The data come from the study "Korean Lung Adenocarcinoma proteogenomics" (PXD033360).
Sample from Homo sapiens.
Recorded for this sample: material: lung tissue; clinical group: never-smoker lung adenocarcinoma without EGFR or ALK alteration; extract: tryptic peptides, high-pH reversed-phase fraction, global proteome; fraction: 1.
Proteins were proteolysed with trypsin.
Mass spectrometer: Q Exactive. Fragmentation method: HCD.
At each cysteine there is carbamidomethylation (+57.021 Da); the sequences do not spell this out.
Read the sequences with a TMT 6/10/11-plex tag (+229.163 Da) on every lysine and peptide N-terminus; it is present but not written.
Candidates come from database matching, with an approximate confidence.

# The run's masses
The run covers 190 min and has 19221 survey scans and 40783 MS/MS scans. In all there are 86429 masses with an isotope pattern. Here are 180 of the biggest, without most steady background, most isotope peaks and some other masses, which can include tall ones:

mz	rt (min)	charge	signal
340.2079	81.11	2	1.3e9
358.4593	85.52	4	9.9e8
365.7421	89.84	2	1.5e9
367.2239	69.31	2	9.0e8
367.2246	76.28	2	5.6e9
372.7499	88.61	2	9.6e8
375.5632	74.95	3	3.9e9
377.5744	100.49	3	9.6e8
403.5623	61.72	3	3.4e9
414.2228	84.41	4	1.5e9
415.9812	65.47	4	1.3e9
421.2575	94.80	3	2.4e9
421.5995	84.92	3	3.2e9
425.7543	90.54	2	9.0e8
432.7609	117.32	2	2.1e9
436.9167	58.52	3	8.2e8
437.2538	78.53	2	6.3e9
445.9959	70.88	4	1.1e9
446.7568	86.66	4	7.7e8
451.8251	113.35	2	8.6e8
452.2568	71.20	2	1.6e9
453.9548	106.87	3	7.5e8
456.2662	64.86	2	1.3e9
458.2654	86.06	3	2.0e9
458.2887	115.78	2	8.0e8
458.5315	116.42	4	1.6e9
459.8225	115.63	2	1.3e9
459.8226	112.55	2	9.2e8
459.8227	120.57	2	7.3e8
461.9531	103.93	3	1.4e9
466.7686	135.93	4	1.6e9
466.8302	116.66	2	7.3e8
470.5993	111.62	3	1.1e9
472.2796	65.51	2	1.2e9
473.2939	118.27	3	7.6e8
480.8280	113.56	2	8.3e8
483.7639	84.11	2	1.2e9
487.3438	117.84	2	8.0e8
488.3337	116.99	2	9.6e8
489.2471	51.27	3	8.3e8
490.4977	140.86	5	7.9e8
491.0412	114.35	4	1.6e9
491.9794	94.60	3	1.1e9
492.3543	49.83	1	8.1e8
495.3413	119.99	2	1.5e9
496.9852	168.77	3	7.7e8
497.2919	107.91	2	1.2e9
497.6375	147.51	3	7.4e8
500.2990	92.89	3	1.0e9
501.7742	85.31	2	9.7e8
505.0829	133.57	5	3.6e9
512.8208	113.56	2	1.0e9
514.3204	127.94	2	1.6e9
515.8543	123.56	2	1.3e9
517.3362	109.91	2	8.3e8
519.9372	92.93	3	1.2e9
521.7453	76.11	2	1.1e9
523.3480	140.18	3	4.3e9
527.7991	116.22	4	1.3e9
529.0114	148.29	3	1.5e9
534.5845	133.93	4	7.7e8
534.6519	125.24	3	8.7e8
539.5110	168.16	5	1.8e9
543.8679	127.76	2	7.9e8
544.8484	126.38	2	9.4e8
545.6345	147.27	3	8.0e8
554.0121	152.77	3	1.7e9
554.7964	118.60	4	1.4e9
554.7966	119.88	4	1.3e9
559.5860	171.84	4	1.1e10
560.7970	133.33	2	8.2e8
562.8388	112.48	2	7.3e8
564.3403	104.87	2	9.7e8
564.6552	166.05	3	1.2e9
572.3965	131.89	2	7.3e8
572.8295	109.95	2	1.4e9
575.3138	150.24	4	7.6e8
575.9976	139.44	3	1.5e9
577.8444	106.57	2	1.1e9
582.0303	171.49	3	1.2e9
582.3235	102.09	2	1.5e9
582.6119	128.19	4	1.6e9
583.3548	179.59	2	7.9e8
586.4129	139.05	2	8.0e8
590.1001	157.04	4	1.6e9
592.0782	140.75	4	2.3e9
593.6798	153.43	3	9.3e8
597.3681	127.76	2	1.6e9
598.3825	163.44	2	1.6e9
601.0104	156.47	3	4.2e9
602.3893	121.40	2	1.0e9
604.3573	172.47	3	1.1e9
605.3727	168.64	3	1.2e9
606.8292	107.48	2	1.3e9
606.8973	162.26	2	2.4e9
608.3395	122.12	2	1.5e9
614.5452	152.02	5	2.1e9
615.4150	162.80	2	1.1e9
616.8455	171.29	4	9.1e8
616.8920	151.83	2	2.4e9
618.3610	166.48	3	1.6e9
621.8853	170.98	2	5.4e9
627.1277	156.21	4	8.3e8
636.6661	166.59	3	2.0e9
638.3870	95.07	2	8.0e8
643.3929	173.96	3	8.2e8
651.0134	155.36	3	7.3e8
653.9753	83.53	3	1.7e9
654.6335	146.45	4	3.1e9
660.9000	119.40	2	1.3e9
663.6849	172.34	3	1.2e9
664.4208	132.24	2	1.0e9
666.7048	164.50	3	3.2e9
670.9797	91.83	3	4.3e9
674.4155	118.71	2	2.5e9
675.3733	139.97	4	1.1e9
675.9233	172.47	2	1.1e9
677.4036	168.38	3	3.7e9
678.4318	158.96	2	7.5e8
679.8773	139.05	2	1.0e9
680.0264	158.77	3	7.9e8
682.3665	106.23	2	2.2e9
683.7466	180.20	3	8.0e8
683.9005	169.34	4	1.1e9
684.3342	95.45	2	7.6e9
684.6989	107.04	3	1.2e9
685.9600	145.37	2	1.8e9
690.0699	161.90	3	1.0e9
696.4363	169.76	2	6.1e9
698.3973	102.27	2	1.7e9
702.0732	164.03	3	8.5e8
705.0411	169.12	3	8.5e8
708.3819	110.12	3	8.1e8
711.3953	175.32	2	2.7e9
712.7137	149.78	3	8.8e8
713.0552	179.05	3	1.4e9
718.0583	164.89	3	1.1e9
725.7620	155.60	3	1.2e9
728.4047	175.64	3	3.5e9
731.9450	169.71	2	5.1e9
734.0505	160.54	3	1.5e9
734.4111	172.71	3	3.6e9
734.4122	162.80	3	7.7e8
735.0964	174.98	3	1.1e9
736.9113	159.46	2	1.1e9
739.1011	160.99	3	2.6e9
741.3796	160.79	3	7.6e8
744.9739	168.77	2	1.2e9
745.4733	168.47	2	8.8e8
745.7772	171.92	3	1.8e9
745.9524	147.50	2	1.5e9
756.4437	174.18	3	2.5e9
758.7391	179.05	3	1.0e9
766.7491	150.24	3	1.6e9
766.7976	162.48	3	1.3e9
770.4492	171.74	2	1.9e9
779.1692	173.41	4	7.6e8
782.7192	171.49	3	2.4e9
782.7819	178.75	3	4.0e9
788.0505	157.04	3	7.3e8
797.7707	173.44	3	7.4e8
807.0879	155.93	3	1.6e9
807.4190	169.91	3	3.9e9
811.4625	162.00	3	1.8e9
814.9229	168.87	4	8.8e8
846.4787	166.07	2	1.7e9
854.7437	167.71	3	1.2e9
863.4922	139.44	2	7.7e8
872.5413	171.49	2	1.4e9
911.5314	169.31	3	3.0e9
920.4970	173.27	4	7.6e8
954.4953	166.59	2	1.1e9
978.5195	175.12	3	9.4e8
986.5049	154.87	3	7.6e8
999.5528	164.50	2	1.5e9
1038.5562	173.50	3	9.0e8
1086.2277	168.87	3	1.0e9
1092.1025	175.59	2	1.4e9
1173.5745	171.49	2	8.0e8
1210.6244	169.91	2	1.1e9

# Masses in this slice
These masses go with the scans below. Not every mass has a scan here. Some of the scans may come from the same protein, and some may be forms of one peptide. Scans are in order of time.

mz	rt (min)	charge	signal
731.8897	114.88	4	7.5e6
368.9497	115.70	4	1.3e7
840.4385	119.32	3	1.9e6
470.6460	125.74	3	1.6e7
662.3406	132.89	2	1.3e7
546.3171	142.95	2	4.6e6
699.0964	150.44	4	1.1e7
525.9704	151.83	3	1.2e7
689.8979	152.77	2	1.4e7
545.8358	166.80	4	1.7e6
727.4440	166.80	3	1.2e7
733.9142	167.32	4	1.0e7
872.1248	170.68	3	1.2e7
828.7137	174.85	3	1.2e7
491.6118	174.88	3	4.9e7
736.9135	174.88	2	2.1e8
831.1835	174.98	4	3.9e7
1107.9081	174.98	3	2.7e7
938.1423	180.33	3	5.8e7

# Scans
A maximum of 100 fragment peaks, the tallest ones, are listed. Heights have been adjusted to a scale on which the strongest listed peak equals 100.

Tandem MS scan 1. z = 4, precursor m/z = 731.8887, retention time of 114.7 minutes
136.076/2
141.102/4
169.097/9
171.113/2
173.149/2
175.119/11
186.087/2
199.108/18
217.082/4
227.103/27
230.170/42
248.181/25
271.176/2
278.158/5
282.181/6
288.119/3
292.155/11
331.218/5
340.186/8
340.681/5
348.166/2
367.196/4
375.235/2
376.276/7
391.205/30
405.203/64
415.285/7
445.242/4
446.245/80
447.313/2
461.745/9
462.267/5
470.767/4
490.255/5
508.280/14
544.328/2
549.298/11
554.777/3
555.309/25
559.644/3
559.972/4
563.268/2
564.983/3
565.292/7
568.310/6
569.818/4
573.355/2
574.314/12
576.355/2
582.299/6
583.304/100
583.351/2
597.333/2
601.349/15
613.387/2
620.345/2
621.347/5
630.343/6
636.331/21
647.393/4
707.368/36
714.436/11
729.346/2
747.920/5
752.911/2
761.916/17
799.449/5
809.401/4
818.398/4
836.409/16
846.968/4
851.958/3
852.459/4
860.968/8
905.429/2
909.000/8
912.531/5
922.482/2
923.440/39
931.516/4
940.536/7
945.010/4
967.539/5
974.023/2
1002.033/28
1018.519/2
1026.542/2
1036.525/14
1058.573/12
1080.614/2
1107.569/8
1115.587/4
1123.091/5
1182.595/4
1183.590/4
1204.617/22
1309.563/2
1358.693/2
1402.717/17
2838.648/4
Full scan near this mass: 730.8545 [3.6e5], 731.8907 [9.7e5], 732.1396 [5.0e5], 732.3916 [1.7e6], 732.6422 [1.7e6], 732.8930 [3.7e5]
What each peak is: 175.119 [y1], 375.235 [y3], 462.267 [y4], 549.298 [y5], 636.331 [y6], 707.368 [y7], 836.409 [y8], 923.440 [y9], 1036.525 [y10], 1107.569 [y11], 1204.617 [y12], 1402.717 [y14], 909.000 [y16 2+], 1002.033 [y18 2+], 1058.573 [y19 2+], 1123.091 [y20 2+], 331.218 [b1], 446.245 [b2], 583.304 [b3], 292.155 [b3 2+], 340.681 [b4 2+], 809.401 [b5], 405.203 [b5 2+], 922.482 [b6], 461.745 [b6 2+], 490.255 [b7 2+], 554.777 [b8 2+], 761.916 [b10 2+], 508.280 [b10 3+], 860.968 [b12 2+], 574.314 [b12 3+], 945.010 [b14 2+], 630.343 [b14 3+], 271.176 [y2-NH3], 445.242 [y4-NH3], 818.398 [y8-H2O], 905.429 [y9-H2O], 1018.519 [y10-H2O], 565.292 [b3-H2O], 752.911 [b10-H2O 2+], 851.958 [b12-H2O 2+], 852.459 [b12-NH3 2+], 555.309 [a3], 141.102 [internal PA-CO], 169.097 [internal PA], 171.113 [internal IG], 199.108 [internal PT], 217.082 [internal SE], 227.103 [internal PE], 282.181 [internal PAL], 288.119 [internal SEA], 340.186 [internal PEI], 367.196 [internal PTPA], 415.285 [internal GK], 544.328 [internal EGK], 601.349 [internal GEGK], 613.387 [internal GKPT], 230.170 [intact tag]
Suggested sequence: TDHPEIGEGKPTPALSEASSSSIR (prob. 99%)
Protein: a variant or close relative of MICOS complex subunit MIC60 (IMMT, Q16891)

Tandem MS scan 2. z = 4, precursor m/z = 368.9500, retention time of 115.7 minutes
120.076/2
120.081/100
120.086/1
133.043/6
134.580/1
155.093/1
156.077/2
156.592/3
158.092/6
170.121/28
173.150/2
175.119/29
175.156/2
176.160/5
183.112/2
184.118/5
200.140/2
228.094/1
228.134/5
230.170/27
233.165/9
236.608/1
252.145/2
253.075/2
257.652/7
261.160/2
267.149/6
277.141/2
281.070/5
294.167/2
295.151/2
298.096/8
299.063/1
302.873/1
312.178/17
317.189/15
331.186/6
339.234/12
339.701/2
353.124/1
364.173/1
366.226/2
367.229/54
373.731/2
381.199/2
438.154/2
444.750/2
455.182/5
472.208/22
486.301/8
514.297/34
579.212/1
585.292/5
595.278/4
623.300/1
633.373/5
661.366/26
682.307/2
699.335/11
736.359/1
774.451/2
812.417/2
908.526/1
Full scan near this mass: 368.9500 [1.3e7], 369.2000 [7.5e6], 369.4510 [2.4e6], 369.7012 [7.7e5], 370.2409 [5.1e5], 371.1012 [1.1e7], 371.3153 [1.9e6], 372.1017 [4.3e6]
What each peak is: 175.119 [y1], 312.178 [y2], 156.592 [y2 2+], 472.208 [y3], 236.608 [y3 2+], 585.292 [y4], 699.335 [y5], 812.417 [y6], 367.229 [b1], 184.118 [b1 2+], 514.297 [b2], 257.652 [b2 2+], 661.366 [b3], 331.186 [b3 2+], 774.451 [b4], 444.750 [b5 2+], 158.092 [y1-NH3], 294.167 [y2-H2O], 295.151 [y2-NH3], 455.182 [y3-NH3], 228.094 [y3-NH3 2+], 682.307 [y5-NH3], 339.234 [a1], 486.301 [a2], 633.373 [a3], 200.140 [internal IN-CO], 228.134 [internal IN], 233.165 [internal FI-CO], 261.160 [internal FI], 298.096 [internal CH], 120.081 [imm. F], 133.043 [imm. C(cam)], 230.170 [intact tag]
Suggested sequence: HFFINICHR (prob. 99%)
Protein: Cation-independent mannose-6-phosphate receptor (IGF2R, P11717)

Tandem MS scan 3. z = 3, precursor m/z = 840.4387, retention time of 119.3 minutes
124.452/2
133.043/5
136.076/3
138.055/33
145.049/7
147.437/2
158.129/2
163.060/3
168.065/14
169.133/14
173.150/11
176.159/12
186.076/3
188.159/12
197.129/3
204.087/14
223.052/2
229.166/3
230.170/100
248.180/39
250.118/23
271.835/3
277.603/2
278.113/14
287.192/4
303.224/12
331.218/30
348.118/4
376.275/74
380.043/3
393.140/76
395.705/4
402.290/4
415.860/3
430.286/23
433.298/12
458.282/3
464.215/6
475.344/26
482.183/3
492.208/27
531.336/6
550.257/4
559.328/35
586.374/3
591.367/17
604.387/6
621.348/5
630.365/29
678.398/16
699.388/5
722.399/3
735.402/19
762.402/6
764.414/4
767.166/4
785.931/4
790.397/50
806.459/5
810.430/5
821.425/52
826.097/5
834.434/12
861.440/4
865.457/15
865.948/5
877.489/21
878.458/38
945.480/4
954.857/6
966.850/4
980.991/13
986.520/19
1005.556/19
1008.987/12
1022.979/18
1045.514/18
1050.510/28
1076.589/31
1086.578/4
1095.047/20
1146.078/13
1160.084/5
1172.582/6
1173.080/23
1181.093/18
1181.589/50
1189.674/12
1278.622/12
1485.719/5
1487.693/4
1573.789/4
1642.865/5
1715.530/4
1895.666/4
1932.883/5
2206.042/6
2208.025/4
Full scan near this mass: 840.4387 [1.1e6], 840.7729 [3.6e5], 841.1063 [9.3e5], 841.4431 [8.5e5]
What each peak is: 376.275 [y1], 475.344 [y2], 604.387 [y3], 764.414 [y4], 878.458 [y5], 1050.510 [y7], 1278.622 [y9], 865.457 [y13 2+], 945.480 [y14 2+], 980.991 [y15 2+], 1045.514 [y16 2+], 1095.047 [y17 2+], 331.218 [b1], 430.286 [b2], 559.328 [b3], 630.365 [b4], 790.397 [b5], 986.520 [b7], 621.348 [b9 2+], 735.402 [b11 2+], 821.425 [b13 2+], 1022.979 [b16 2+], 586.374 [y3-H2O], 861.440 [y5-NH3], 303.224 [a1], 402.290 [a2], 531.336 [a3], 762.402 [a5], 834.434 [precursor-H2O 3+], 169.133 [internal PV-CO], 197.129 [internal PV], 133.043 [imm. C(cam)], 230.170 [intact tag]
Suggested sequence: TVEACPVVRVEGDNCEVK (prob. 99%)
Protein: Cation-independent mannose-6-phosphate receptor (IGF2R, P11717)

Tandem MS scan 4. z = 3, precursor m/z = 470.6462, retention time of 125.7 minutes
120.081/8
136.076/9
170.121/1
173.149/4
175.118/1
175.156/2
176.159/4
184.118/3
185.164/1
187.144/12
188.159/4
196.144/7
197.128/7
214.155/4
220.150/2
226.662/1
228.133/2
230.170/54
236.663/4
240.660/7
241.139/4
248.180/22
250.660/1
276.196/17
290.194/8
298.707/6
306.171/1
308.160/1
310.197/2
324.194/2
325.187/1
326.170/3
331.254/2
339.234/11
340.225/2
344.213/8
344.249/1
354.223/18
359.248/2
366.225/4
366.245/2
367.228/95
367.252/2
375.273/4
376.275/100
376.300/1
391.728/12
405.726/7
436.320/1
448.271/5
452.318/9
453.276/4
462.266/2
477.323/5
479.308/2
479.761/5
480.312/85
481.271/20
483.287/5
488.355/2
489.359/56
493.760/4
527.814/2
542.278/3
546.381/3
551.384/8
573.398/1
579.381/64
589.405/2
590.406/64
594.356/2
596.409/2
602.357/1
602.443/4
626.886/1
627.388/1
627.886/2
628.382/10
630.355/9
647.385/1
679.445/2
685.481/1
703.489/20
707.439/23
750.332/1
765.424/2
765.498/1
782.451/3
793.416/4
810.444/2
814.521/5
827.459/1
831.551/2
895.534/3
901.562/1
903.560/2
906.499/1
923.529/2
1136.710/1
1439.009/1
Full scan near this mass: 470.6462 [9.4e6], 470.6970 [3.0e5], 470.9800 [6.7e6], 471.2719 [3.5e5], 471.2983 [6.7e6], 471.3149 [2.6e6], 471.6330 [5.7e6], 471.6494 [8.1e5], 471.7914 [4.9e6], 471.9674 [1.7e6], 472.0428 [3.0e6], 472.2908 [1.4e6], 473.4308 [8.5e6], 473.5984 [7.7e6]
What each peak is: 376.275 [y1], 489.359 [y2], 590.406 [y3], 703.489 [y4], 831.551 [y5], 367.228 [b1], 184.118 [b1 2+], 480.312 [b2], 240.660 [b2 2+], 579.381 [b3], 290.194 [b3 2+], 707.439 [b4], 354.223 [b4 2+], 359.248 [y1-NH3], 685.481 [y4-H2O], 814.521 [y5-NH3], 903.560 [b6-H2O], 339.234 [a1], 452.318 [a2], 551.384 [a3], 679.445 [a4], 228.133 [internal VQ], 230.170 [intact tag]
Suggested sequence: HLVQITIK (prob. 99%)
Protein: Translation initiation factor IF-3, mitochondrial (MTIF3, Q9H2K0)
Another precursor seems to contribute: RNFYIIK, charge 3, m/z 471.30; its peaks: 602.443 [y3], 647.385 [b3], 810.444 [b4], 923.529 [b5]

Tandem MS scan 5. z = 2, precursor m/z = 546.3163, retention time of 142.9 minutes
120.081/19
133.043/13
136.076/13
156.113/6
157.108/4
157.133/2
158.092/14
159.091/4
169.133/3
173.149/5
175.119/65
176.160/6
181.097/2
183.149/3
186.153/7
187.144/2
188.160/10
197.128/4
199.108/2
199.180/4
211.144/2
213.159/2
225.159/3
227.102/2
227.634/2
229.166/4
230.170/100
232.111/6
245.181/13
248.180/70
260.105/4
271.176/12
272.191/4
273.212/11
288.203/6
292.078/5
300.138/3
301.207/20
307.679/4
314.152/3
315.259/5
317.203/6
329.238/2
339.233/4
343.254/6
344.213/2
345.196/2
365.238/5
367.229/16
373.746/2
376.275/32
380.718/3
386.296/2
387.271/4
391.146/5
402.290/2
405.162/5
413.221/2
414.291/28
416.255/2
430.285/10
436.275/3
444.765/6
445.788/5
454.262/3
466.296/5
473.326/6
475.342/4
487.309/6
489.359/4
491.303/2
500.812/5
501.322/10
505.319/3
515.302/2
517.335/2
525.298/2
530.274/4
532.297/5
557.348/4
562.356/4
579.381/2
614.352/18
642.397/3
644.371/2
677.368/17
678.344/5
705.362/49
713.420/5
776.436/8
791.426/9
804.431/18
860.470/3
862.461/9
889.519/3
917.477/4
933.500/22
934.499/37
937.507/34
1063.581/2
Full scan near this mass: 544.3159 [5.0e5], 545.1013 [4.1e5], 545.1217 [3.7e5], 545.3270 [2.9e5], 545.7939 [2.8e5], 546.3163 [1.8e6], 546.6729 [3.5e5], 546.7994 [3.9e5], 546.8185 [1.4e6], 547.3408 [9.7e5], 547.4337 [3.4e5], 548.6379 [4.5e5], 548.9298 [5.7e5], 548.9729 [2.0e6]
What each peak is: 175.119 [y1], 288.203 [y2], 387.271 [y3], 678.344 [y5], 791.426 [y6], 301.207 [b1], 414.291 [b2], 705.362 [b4], 804.431 [b5], 157.108 [y1-H2O], 158.092 [y1-NH3], 271.176 [y2-NH3], 530.274 [y4-NH3], 273.212 [a1], 386.296 [a2], 517.335 [a3], 677.368 [a4], 776.436 [a5], 391.146 [internal MCV], 405.162 [internal LMC], 133.043 [imm. C(cam)], 230.170 [intact tag]
Suggested sequence: ALMCVLR (prob. 90%)
Protein: Translation initiation factor IF-3, mitochondrial (MTIF3, Q9H2K0)

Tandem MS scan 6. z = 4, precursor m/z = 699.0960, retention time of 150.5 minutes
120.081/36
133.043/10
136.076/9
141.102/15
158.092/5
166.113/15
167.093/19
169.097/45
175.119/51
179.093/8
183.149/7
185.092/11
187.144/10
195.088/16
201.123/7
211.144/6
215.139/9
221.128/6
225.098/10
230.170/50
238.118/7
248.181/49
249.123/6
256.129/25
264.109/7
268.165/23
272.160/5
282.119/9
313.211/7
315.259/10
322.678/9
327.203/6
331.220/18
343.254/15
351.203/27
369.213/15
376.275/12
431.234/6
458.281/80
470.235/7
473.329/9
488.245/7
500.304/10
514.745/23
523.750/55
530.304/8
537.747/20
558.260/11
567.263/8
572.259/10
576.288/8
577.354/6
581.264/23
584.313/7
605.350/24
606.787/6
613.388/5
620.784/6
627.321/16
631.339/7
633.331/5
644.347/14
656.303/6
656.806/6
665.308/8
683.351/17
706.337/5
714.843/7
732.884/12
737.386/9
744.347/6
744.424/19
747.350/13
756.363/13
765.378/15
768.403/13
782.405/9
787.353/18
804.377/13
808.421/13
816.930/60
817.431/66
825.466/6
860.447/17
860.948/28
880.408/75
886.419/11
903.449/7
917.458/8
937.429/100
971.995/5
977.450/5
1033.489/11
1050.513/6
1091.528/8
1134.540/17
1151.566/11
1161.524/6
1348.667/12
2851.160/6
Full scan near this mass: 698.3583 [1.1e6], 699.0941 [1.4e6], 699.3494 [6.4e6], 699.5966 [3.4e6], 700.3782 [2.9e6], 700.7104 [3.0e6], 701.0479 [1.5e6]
What each peak is: 175.119 [y1], 331.220 [y2], 166.113 [y2 2+], 644.347 [y5], 322.678 [y5 2+], 804.377 [y6], 903.449 [y7], 1050.513 [y8], 1151.566 [y9], 576.288 [y9 2+], 683.351 [y11 2+], 732.884 [y12 2+], 768.403 [y13 2+], 816.930 [y14 2+], 860.447 [y15 2+], 343.254 [b1], 458.281 [b2], 605.350 [b3], 765.378 [b4], 880.408 [b5], 937.429 [b6], 537.747 [b7 2+], 1161.524 [b8], 581.264 [b8 2+], 665.308 [b10 2+], 714.843 [b11 2+], 158.092 [y1-NH3], 313.211 [y2-H2O], 627.321 [y5-NH3], 787.353 [y6-NH3], 886.419 [y7-NH3], 1033.489 [y8-NH3], 1134.540 [y9-NH3], 1348.667 [y11-NH3], 808.421 [y14-NH3 2+], 572.259 [b8-H2O 2+], 620.784 [b9-H2O 2+], 656.303 [b10-H2O 2+], 756.363 [b12-H2O 2+], 315.259 [a1], 577.354 [a3], 737.386 [a4], 141.102 [internal PA-CO], 167.093 [internal GH-CO], 169.097 [internal PA], 185.092 [internal SP], 187.144 [internal TI-CO], 195.088 [internal GH], 201.123 [internal VT], 215.139 [internal TI], 221.128 [internal TF-CO], 225.098 [internal HS], 238.118 [internal SPA-H2O], 249.123 [internal TF], 256.129 [internal SPA], 264.109 [internal GHS-H2O], 268.165 [internal PAV], 272.160 [internal AVT], 282.119 [internal GHS], 369.213 [internal PAVT], 470.235 [internal PSER], 120.081 [imm. F], 133.043 [imm. C(cam)], 230.170 [intact tag], 656.806 [b10-H2O 2+ isotope], 817.431 [y14 2+ isotope], 860.948 [y15 2+ isotope]
Suggested sequence: LDFCDGHSPAVTITFVCPSERR (prob. 99%)
Protein: Cation-independent mannose-6-phosphate receptor (IGF2R, P11717)

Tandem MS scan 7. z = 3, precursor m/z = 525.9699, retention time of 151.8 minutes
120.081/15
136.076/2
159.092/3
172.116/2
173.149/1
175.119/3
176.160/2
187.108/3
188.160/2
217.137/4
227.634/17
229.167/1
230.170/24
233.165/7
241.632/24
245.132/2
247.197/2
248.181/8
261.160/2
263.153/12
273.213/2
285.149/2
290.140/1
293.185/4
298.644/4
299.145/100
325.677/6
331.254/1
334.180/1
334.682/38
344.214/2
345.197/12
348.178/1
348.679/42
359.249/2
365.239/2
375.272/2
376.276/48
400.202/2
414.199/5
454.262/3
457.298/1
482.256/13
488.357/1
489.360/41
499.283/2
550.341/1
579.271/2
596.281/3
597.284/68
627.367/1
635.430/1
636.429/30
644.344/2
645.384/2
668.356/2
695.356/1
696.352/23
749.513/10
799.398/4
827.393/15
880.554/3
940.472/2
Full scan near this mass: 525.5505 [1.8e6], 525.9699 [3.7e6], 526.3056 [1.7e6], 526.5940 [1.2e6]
What each peak is: 376.276 [y1], 489.360 [y2], 636.429 [y3], 749.513 [y4], 880.554 [y5], 345.197 [b1], 482.256 [b2], 241.632 [b2 2+], 597.284 [b3], 299.145 [b3 2+], 696.352 [b4], 348.679 [b4 2+], 827.393 [b5], 414.199 [b5 2+], 940.472 [b6], 359.249 [y1-NH3], 579.271 [b3-H2O], 290.140 [b3-H2O 2+], 454.262 [a2], 668.356 [a4], 799.398 [a5], 217.137 [internal ML-CO], 233.165 [internal LF-CO], 245.132 [internal ML], 261.160 [internal LF], 120.081 [imm. F], 230.170 [intact tag]
Suggested sequence: DHDVMLFLK (prob. 99%)
Protein: Ubiquitin carboxyl-terminal hydrolase 7 (USP7, Q93009)

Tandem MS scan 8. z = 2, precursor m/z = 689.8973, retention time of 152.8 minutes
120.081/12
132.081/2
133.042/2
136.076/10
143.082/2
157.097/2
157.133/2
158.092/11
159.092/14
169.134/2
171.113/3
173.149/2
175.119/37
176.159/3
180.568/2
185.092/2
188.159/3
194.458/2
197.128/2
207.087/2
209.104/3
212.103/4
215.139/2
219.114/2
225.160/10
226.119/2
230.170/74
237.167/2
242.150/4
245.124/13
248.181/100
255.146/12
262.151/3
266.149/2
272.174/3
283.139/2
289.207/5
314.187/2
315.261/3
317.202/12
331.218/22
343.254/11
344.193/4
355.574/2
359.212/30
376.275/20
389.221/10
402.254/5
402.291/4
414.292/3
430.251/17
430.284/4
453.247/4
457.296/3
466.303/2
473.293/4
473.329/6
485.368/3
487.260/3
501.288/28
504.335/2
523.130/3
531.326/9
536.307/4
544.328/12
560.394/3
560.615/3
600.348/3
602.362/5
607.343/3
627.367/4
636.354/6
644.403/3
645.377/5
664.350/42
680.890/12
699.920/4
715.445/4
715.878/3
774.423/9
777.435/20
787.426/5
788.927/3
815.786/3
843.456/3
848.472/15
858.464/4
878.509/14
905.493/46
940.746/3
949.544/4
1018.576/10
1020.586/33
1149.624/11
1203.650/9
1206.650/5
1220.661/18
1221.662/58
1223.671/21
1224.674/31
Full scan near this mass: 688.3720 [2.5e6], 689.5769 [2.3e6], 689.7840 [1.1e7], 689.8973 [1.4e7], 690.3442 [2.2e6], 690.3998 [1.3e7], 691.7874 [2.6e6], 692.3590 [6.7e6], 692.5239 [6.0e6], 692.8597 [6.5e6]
What each peak is: 175.119 [y1], 262.151 [y2], 531.326 [y5], 602.362 [y6], 715.445 [y7], 878.509 [y8], 949.544 [y9], 1020.586 [y10], 359.212 [b1], 430.251 [b2], 501.288 [b3], 664.350 [b4], 777.435 [b5], 848.472 [b6], 905.493 [b7], 1018.576 [b8], 158.092 [y1-NH3], 245.124 [y2-NH3], 344.193 [y3-NH3], 331.218 [a1], 402.254 [a2], 473.293 [a3], 636.354 [a4], 680.890 [precursor-H2O 2+], 242.150 [internal LAG], 136.076 [imm. Y], 230.170 [intact tag]
Suggested sequence: EAAYLAGLVSR (prob. 99%)
Protein: Heat shock 70 kDa protein 12B (HSPA12B, Q96MM6)

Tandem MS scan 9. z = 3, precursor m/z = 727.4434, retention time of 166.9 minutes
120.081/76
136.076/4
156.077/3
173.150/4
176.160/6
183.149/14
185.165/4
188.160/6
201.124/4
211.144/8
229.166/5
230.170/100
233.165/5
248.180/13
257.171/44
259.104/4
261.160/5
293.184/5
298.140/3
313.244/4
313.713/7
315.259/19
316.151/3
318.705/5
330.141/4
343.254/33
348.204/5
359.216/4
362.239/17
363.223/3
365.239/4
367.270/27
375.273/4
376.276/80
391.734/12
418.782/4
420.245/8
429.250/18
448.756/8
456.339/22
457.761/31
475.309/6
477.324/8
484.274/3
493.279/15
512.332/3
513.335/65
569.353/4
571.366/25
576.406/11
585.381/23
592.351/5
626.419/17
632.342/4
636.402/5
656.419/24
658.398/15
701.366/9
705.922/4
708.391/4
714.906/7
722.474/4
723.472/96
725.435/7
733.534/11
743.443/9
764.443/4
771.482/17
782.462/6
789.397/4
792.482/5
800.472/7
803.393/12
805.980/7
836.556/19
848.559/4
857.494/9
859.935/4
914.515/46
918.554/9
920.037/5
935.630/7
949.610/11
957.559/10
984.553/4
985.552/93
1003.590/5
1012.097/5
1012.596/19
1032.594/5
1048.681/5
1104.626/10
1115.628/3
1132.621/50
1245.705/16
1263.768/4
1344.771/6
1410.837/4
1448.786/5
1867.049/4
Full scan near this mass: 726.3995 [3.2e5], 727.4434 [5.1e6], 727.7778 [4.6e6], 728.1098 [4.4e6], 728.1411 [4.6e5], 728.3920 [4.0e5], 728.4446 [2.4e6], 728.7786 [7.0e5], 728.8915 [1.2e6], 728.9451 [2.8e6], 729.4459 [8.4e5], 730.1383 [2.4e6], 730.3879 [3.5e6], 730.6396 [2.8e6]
What each peak is: 376.276 [y1], 513.335 [y2], 257.171 [y2 2+], 626.419 [y3], 313.713 [y3 2+], 723.472 [y4], 362.239 [y4 2+], 836.556 [y5], 418.782 [y5 2+], 935.630 [y6], 343.254 [b1], 456.339 [b2], 585.381 [b3], 656.419 [b4], 800.472 [b6], 857.494 [b7], 914.515 [b8], 985.552 [b9], 1132.621 [b10], 1245.705 [b11], 1344.771 [b12], 725.435 [b5-H2O], 782.462 [b6-H2O], 315.259 [a1], 957.559 [a9], 1104.626 [a10], 183.149 [internal LP-CO], 211.144 [internal LP], 233.165 [internal FL-CO], 259.104 [internal SGGG], 261.160 [internal FL], 348.204 [internal PLH], 120.081 [imm. F], 230.170 [intact tag]
Suggested sequence: IIEASGGGAFLVLPLHK (prob. 99%)
Protein: Coronin-1C (CORO1C, Q9ULV4)

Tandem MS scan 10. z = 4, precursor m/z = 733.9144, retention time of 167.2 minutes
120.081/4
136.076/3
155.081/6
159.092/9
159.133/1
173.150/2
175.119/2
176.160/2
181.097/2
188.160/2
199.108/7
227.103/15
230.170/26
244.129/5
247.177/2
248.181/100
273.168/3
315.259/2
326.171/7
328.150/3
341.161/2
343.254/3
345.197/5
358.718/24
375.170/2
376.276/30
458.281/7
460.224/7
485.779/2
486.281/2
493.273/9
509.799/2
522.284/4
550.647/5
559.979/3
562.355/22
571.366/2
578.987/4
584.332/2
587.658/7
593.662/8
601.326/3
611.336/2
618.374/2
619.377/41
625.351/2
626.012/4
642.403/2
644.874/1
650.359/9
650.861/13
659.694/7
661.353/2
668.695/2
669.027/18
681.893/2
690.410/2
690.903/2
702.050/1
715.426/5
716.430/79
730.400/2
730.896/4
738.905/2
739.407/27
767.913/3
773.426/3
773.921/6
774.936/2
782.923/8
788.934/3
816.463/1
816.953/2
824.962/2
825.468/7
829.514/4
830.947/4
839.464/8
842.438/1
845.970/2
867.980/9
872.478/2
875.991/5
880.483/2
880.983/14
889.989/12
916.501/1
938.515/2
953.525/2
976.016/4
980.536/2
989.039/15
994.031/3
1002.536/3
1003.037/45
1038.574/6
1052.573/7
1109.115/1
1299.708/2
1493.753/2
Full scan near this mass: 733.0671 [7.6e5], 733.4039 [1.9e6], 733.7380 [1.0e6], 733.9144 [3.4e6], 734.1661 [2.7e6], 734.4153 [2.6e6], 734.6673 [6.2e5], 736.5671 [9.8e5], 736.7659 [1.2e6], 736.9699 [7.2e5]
What each peak is: 376.276 [y1], 562.355 [y2], 619.377 [y3], 716.430 [y4], 358.718 [y4 2+], 829.514 [y5], 345.197 [b1], 460.224 [b2], 625.351 [b6 2+], 681.893 [b7 2+], 739.407 [b8 2+], 493.273 [b8 3+], 782.923 [b9 2+], 522.284 [b9 3+], 839.464 [b10 2+], 559.979 [b10 3+], 889.989 [b11 2+], 593.662 [b11 3+], 938.515 [b12 2+], 626.012 [b12 3+], 1003.037 [b13 2+], 669.027 [b13 3+], 1052.573 [b14 2+], 702.050 [b14 3+], 1109.115 [b15 2+], 273.168 [y2-NH3 2+], 730.400 [b8-H2O 2+], 730.896 [b8-NH3 2+], 773.921 [b9-H2O 2+], 830.947 [b10-NH3 2+], 880.983 [b11-H2O 2+], 994.031 [b13-H2O 2+], 155.081 [internal PG], 181.097 [internal TP-H2O], 199.108 [internal TP], 227.103 [internal PE], 326.171 [internal PEV], 328.150 [internal TPE], 341.161 [internal PGW], 120.081 [imm. F], 159.092 [imm. W], 230.170 [intact tag]
Suggested sequence: DDFKRELDSITPEVLPGWK (prob. 99%)
Protein: MICOS complex subunit MIC60 (IMMT, Q16891)

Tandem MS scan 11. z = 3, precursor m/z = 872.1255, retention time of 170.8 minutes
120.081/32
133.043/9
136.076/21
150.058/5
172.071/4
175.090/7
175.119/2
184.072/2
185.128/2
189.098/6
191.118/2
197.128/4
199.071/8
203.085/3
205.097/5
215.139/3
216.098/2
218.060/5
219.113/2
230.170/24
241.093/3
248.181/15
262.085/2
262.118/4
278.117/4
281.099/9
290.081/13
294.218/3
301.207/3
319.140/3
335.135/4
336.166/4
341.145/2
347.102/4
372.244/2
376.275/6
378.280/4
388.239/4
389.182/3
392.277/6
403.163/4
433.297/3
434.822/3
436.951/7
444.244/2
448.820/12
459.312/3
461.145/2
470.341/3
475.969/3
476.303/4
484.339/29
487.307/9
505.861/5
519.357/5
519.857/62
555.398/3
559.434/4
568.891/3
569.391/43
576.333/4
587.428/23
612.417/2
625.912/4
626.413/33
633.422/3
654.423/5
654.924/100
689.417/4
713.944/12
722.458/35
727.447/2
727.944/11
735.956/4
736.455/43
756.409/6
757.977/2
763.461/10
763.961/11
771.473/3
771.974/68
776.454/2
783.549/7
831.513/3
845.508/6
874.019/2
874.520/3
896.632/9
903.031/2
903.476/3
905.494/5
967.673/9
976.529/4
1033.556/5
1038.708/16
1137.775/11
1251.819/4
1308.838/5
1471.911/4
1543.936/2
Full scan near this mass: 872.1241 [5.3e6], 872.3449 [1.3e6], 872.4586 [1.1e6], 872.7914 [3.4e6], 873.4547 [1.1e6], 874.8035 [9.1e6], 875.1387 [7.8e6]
What each peak is: 150.058 [y1], 281.099 [y2], 587.428 [b1], 294.218 [b1 2+], 783.549 [b3], 392.277 [b3 2+], 896.632 [b4], 448.820 [b4 2+], 967.673 [b5], 484.339 [b5 2+], 1038.708 [b6], 519.857 [b6 2+], 1137.775 [b7], 569.391 [b7 2+], 1251.819 [b8], 626.413 [b8 2+], 1308.838 [b9], 654.924 [b9 2+], 1471.911 [b10], 736.455 [b10 2+], 771.974 [b11 2+], 845.508 [b12 2+], 874.019 [b13 2+], 727.447 [b10-H2O 2+], 727.944 [b10-NH3 2+], 763.461 [b11-NH3 2+], 559.434 [a1], 172.071 [internal NG], 175.090 [internal AM-CO], 185.128 [internal IA], 191.118 [internal AF-CO], 197.128 [internal PV], 203.085 [internal AM], 205.097 [internal FG], 218.060 [internal GC], 219.113 [internal AF], 262.085 [internal CE-CO], 262.118 [internal FGG], 290.081 [internal CE], 319.140 [internal FGGG], 335.135 [internal NGY], 347.102 [internal GCE], 403.163 [internal CEL], 120.081 [imm. F], 133.043 [imm. C(cam)], 136.076 [imm. Y], 230.170 [intact tag], 763.961 [b11-NH3 2+ isotope], 874.520 [b13 2+ isotope]
Suggested sequence: KPVIAAVNGYAFGGGCELAMM (prob. 99%)
Protein: Enoyl-CoA hydratase, mitochondrial (ECHS1, P30084)

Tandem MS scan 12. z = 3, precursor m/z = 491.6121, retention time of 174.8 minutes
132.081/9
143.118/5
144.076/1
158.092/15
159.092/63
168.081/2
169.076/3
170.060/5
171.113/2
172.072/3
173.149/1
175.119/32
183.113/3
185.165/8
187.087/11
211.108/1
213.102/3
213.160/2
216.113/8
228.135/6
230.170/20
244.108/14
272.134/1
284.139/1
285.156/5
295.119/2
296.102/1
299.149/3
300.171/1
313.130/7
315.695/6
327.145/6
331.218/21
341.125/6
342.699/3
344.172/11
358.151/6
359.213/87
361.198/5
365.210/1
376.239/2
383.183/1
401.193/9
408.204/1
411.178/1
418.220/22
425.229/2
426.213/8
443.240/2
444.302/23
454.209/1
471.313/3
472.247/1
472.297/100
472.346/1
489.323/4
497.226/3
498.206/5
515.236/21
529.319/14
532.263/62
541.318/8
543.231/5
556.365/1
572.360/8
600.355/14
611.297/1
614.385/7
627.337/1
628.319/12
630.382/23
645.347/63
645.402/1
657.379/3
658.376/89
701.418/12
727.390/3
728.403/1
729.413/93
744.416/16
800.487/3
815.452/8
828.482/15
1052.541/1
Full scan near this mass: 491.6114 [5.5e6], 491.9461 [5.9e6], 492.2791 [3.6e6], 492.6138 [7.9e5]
What each peak is: 175.119 [y1], 361.198 [y2], 418.220 [y3], 532.263 [y4], 645.347 [y5], 744.416 [y6], 815.452 [y7], 359.213 [b1], 472.297 [b2], 658.376 [b3], 729.413 [b4], 828.482 [b5], 158.092 [y1-NH3], 344.172 [y2-NH3], 401.193 [y3-NH3], 515.236 [y4-NH3], 628.319 [y5-NH3], 727.390 [y6-NH3], 331.218 [a1], 444.302 [a2], 630.382 [a3], 701.418 [a4], 800.487 [a5], 143.118 [internal AV-CO], 144.076 [internal NG-CO], 171.113 [internal AV], 172.072 [internal NG], 185.165 [internal VL-CO], 213.160 [internal VL], 216.113 [internal GW-CO], 228.135 [internal LN], 244.108 [internal GW], 285.156 [internal LNG], 300.171 [internal LW], 358.151 [internal NGW], 159.092 [imm. W], 230.170 [intact tag]
Suggested sequence: ELWAVLNGWR (prob. 99%)
Protein: Sorcin (SRI, P30626)

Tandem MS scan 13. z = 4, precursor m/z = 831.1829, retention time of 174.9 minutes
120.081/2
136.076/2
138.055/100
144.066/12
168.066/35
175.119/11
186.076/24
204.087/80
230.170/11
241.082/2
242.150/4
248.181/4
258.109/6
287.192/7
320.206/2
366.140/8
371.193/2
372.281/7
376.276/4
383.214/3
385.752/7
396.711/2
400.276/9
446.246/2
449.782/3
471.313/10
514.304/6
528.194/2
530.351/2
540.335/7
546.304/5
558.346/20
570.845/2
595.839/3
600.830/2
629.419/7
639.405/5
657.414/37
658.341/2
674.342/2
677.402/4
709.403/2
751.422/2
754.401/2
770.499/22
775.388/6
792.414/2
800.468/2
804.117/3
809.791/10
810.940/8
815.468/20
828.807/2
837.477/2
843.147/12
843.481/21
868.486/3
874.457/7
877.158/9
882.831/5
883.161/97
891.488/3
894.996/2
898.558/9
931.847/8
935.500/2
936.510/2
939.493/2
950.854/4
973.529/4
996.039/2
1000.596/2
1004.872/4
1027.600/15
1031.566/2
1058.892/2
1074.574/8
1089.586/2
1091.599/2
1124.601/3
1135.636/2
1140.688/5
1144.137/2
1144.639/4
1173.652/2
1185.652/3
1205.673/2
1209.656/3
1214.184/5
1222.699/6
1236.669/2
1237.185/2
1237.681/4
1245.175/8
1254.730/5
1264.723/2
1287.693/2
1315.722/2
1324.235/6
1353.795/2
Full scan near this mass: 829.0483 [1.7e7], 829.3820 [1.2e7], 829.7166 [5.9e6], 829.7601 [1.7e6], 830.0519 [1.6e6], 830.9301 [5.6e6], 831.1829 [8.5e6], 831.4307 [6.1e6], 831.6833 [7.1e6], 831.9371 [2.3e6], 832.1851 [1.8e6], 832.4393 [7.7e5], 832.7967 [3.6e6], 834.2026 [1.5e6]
What each peak is: 175.119 [y1], 792.414 [y6], 396.711 [y6 2+], 891.488 [y7], 446.246 [y7 2+], 1091.599 [y9], 546.304 [y9 2+], 595.839 [y10 2+], 709.403 [y12 2+], 287.192 [b1], 400.276 [b2], 471.313 [b3], 558.346 [b4], 657.414 [b5], 770.499 [b6], 898.558 [b7], 1027.600 [b8], 1140.688 [b9], 1254.730 [b10], 1353.795 [b11], 1135.636 [b19 2+], 674.342 [y5-NH3], 775.388 [y6-NH3], 874.457 [y7-NH3], 973.529 [y8-NH3], 1074.574 [y9-NH3], 1173.652 [y10-NH3], 1287.693 [y11-NH3], 540.335 [b4-H2O], 639.405 [b5-H2O], 372.281 [a2], 530.351 [a4], 629.419 [a5], 138.055 [oxonium HexNAc fragment], 144.066 [oxonium HexNAc fragment], 168.066 [oxonium HexNAc-2H2O], 186.076 [oxonium HexNAc-H2O], 204.087 [oxonium HexNAc], 366.140 [oxonium HexHexNAc], 528.194 [oxonium Hex2HexNAc], 815.468 [Y0 3+], 883.161 [Y1 3+], 931.847 [Y1+Fuc 3+], 950.854 [Y2 3+], 1004.872 [Y3 3+], 1058.892 [Y4 3+], 1222.699 [Y0 2+], 1324.235 [Y1 2+], 242.150 [internal LQ], 258.109 [internal QE], 371.193 [internal LQE], 230.170 [intact tag]
Suggested sequence: GIASVLQELN[Glycan:HexNAc2Hex2Fuc1]VTVVTSLCRR isolated at M+1 (prob. 90%)
Protein: Neutrophil elastase (ELANE, P08246)

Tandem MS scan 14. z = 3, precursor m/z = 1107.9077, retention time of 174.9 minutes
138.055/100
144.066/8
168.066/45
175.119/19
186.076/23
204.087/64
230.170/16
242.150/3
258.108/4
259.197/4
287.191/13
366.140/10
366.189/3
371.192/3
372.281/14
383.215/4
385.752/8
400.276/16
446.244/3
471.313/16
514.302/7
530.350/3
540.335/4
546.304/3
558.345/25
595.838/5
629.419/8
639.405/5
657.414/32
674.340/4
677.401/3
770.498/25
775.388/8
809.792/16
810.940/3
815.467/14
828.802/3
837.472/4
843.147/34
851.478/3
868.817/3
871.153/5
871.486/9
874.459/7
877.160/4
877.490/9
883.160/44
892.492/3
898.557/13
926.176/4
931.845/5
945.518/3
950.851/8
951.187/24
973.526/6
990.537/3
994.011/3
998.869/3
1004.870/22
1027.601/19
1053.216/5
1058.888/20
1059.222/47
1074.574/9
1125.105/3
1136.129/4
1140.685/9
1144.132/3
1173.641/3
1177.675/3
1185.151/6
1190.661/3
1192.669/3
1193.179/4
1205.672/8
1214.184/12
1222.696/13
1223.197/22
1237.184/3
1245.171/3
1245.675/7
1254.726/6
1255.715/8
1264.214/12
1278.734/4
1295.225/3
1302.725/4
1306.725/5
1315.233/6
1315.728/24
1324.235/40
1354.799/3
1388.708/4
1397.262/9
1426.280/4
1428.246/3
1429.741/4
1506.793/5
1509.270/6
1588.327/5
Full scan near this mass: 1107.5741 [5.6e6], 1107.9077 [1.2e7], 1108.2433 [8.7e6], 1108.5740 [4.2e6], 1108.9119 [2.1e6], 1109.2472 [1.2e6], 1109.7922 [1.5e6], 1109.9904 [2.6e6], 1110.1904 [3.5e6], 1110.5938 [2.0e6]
What each peak is: 175.119 [y1], 446.244 [y7 2+], 546.304 [y9 2+], 1190.661 [y10], 595.838 [y10 2+], 287.191 [b1], 400.276 [b2], 471.313 [b3], 558.345 [b4], 657.414 [b5], 770.498 [b6], 898.557 [b7], 1027.601 [b8], 1140.685 [b9], 1254.726 [b10], 674.340 [y5-NH3], 775.388 [y6-NH3], 874.459 [y7-NH3], 973.526 [y8-NH3], 1074.574 [y9-NH3], 1173.641 [y10-NH3], 540.335 [b4-H2O], 639.405 [b5-H2O], 259.197 [a1], 372.281 [a2], 530.350 [a4], 629.419 [a5], 138.055 [oxonium HexNAc fragment], 144.066 [oxonium HexNAc fragment], 168.066 [oxonium HexNAc-2H2O], 186.076 [oxonium HexNAc-H2O], 204.087 [oxonium HexNAc], 366.140 [oxonium HexHexNAc], 815.467 [Y0 3+], 883.160 [Y1 3+], 931.845 [Y1+Fuc 3+], 950.851 [Y2 3+], 1004.870 [Y3 3+], 1058.888 [Y4 3+], 1222.696 [Y0 2+], 1324.235 [Y1 2+], 1397.262 [Y1+Fuc 2+], 1506.793 [Y3 2+], 242.150 [internal LQ], 258.108 [internal QE], 371.192 [internal LQE], 230.170 [intact tag], 951.187 [Y2 3+ isotope], 1059.222 [Y4 3+ isotope], 1223.197 [Y0 2+ isotope]
Suggested sequence: GIASVLQELN[Glycan:HexNAc2Hex2Fuc1]VTVVTSLCRR isolated at M+1 (prob. 90%)
Protein: Neutrophil elastase (ELANE, P08246)

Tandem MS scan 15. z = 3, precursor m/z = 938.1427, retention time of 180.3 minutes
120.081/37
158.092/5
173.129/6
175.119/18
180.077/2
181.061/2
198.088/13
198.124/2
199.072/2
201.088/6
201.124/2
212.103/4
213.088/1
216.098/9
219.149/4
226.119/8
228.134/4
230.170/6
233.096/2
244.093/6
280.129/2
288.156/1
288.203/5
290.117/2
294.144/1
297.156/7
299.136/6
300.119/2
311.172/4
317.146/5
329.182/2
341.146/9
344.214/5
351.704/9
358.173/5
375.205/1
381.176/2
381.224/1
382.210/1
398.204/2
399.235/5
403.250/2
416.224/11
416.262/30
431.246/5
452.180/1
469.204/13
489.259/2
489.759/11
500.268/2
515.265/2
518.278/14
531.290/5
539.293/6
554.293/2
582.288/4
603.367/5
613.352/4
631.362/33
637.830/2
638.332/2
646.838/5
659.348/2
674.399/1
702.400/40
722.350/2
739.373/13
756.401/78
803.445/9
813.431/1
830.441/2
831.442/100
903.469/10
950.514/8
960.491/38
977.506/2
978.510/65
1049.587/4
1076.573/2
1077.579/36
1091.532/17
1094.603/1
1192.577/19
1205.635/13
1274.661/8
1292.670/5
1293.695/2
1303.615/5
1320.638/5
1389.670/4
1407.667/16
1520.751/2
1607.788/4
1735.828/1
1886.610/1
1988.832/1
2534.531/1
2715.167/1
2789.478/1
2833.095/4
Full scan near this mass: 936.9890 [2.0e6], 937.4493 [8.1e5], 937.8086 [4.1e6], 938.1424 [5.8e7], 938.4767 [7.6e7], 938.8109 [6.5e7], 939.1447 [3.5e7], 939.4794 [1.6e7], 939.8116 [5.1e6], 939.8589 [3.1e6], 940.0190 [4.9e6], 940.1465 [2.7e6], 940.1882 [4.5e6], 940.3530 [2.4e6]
What each peak is: 175.119 [y1], 288.203 [y2], 416.262 [y3], 531.290 [y4], 659.348 [y5], 756.401 [y6], 903.469 [y7], 960.491 [y8], 1091.532 [y9], 1192.577 [y10], 1320.638 [y11], 1407.667 [y12], 1520.751 [y13], 1607.788 [y14], 344.214 [b1], 431.246 [b2], 518.278 [b3], 631.362 [b4], 702.400 [b5], 831.442 [b6], 978.510 [b7], 1077.579 [b8], 1205.635 [b9], 1292.670 [b10], 158.092 [y1-NH3], 399.235 [y3-NH3], 739.373 [y6-NH3], 1303.615 [y11-NH3], 1389.670 [y12-H2O], 500.268 [b3-H2O], 613.352 [b4-H2O], 813.431 [b6-H2O], 1274.661 [b10-H2O], 403.250 [a2], 603.367 [a4], 674.399 [a5], 803.445 [a6], 950.514 [a7], 1049.587 [a8], 173.129 [internal SL-CO], 198.088 [internal QS-H2O], 198.124 [internal PQ-CO], 201.088 [internal AE], 201.124 [internal SL], 216.098 [internal QS], 226.119 [internal PQ], 228.134 [internal VQ], 233.096 [internal TM], 244.093 [internal QD], 288.156 [internal SSL], 290.117 [internal TMG], 299.136 [internal SQT-H2O], 311.172 [internal QSL-H2O], 317.146 [internal SQT], 329.182 [internal QSL], 341.146 [internal PQD], 375.205 [internal FVQ], 469.204 [internal PQDQ], 582.288 [internal PQDQI], 120.081 [imm. F], 230.170 [intact tag]
Suggested sequence: NSSLAEFVQSLSQTMGFPQDQIR (prob. 99%)
Protein: Ubiquitin carboxyl-terminal hydrolase 7 (USP7, Q93009)

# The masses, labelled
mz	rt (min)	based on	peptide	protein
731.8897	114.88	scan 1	TDHPEIGEGKPTPALSEASSSSIR	a variant or close relative of IMMT
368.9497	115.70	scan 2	HFFINICHR	IGF2R
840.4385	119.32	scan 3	TVEACPVVRVEGDNCEVK	IGF2R
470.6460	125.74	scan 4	HLVQITIK	MTIF3
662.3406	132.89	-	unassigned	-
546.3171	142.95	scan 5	ALMCVLR	MTIF3
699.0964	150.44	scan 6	LDFCDGHSPAVTITFVCPSERR	IGF2R
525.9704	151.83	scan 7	DHDVMLFLK	USP7
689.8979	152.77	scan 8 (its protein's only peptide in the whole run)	EAAYLAGLVSR	HSPA12B (rests on one peptide)
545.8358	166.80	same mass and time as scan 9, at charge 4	IIEASGGGAFLVLPLHK	CORO1C
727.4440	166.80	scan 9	IIEASGGGAFLVLPLHK	CORO1C
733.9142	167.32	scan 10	DDFKRELDSITPEVLPGWK	IMMT
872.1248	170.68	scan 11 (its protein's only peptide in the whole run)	KPVIAAVNGYAFGGGCELAMM	ECHS1 (rests on one peptide)
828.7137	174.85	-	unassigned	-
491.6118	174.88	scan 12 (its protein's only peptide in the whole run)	ELWAVLNGWR	SRI (rests on one peptide)
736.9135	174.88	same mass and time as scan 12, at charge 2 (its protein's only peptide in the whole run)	ELWAVLNGWR	SRI (rests on one peptide)
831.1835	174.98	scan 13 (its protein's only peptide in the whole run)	GIASVLQELN[Glycan:HexNAc2Hex2Fuc1]VTVVTSLCRR isolated at M+1	ELANE (rests on one peptide)
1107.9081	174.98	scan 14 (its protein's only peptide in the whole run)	GIASVLQELN[Glycan:HexNAc2Hex2Fuc1]VTVVTSLCRR isolated at M+1	ELANE (rests on one peptide)
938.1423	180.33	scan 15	NSSLAEFVQSLSQTMGFPQDQIR	USP7

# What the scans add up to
- Scans 1 and 10: 2 peptides of MICOS complex subunit MIC60 (IMMT, Q16891) or of its close relatives.
- Scans 2, 3 and 6: 3 peptides of Cation-independent mannose-6-phosphate receptor (IGF2R, P11717). These scans cover residues 272-293, 513-521 and 1213-1230 of its 2491 residues.
- Scans 4 and 5: 2 peptides of Translation initiation factor IF-3, mitochondrial (MTIF3, Q9H2K0). These scans cover residues 187-194 and 235-241 of its 278 residues.
- Scans 7 and 15: 2 peptides of Ubiquitin carboxyl-terminal hydrolase 7 (USP7, Q93009). These scans cover residues 599-621 and 682-690 of its 1102 residues.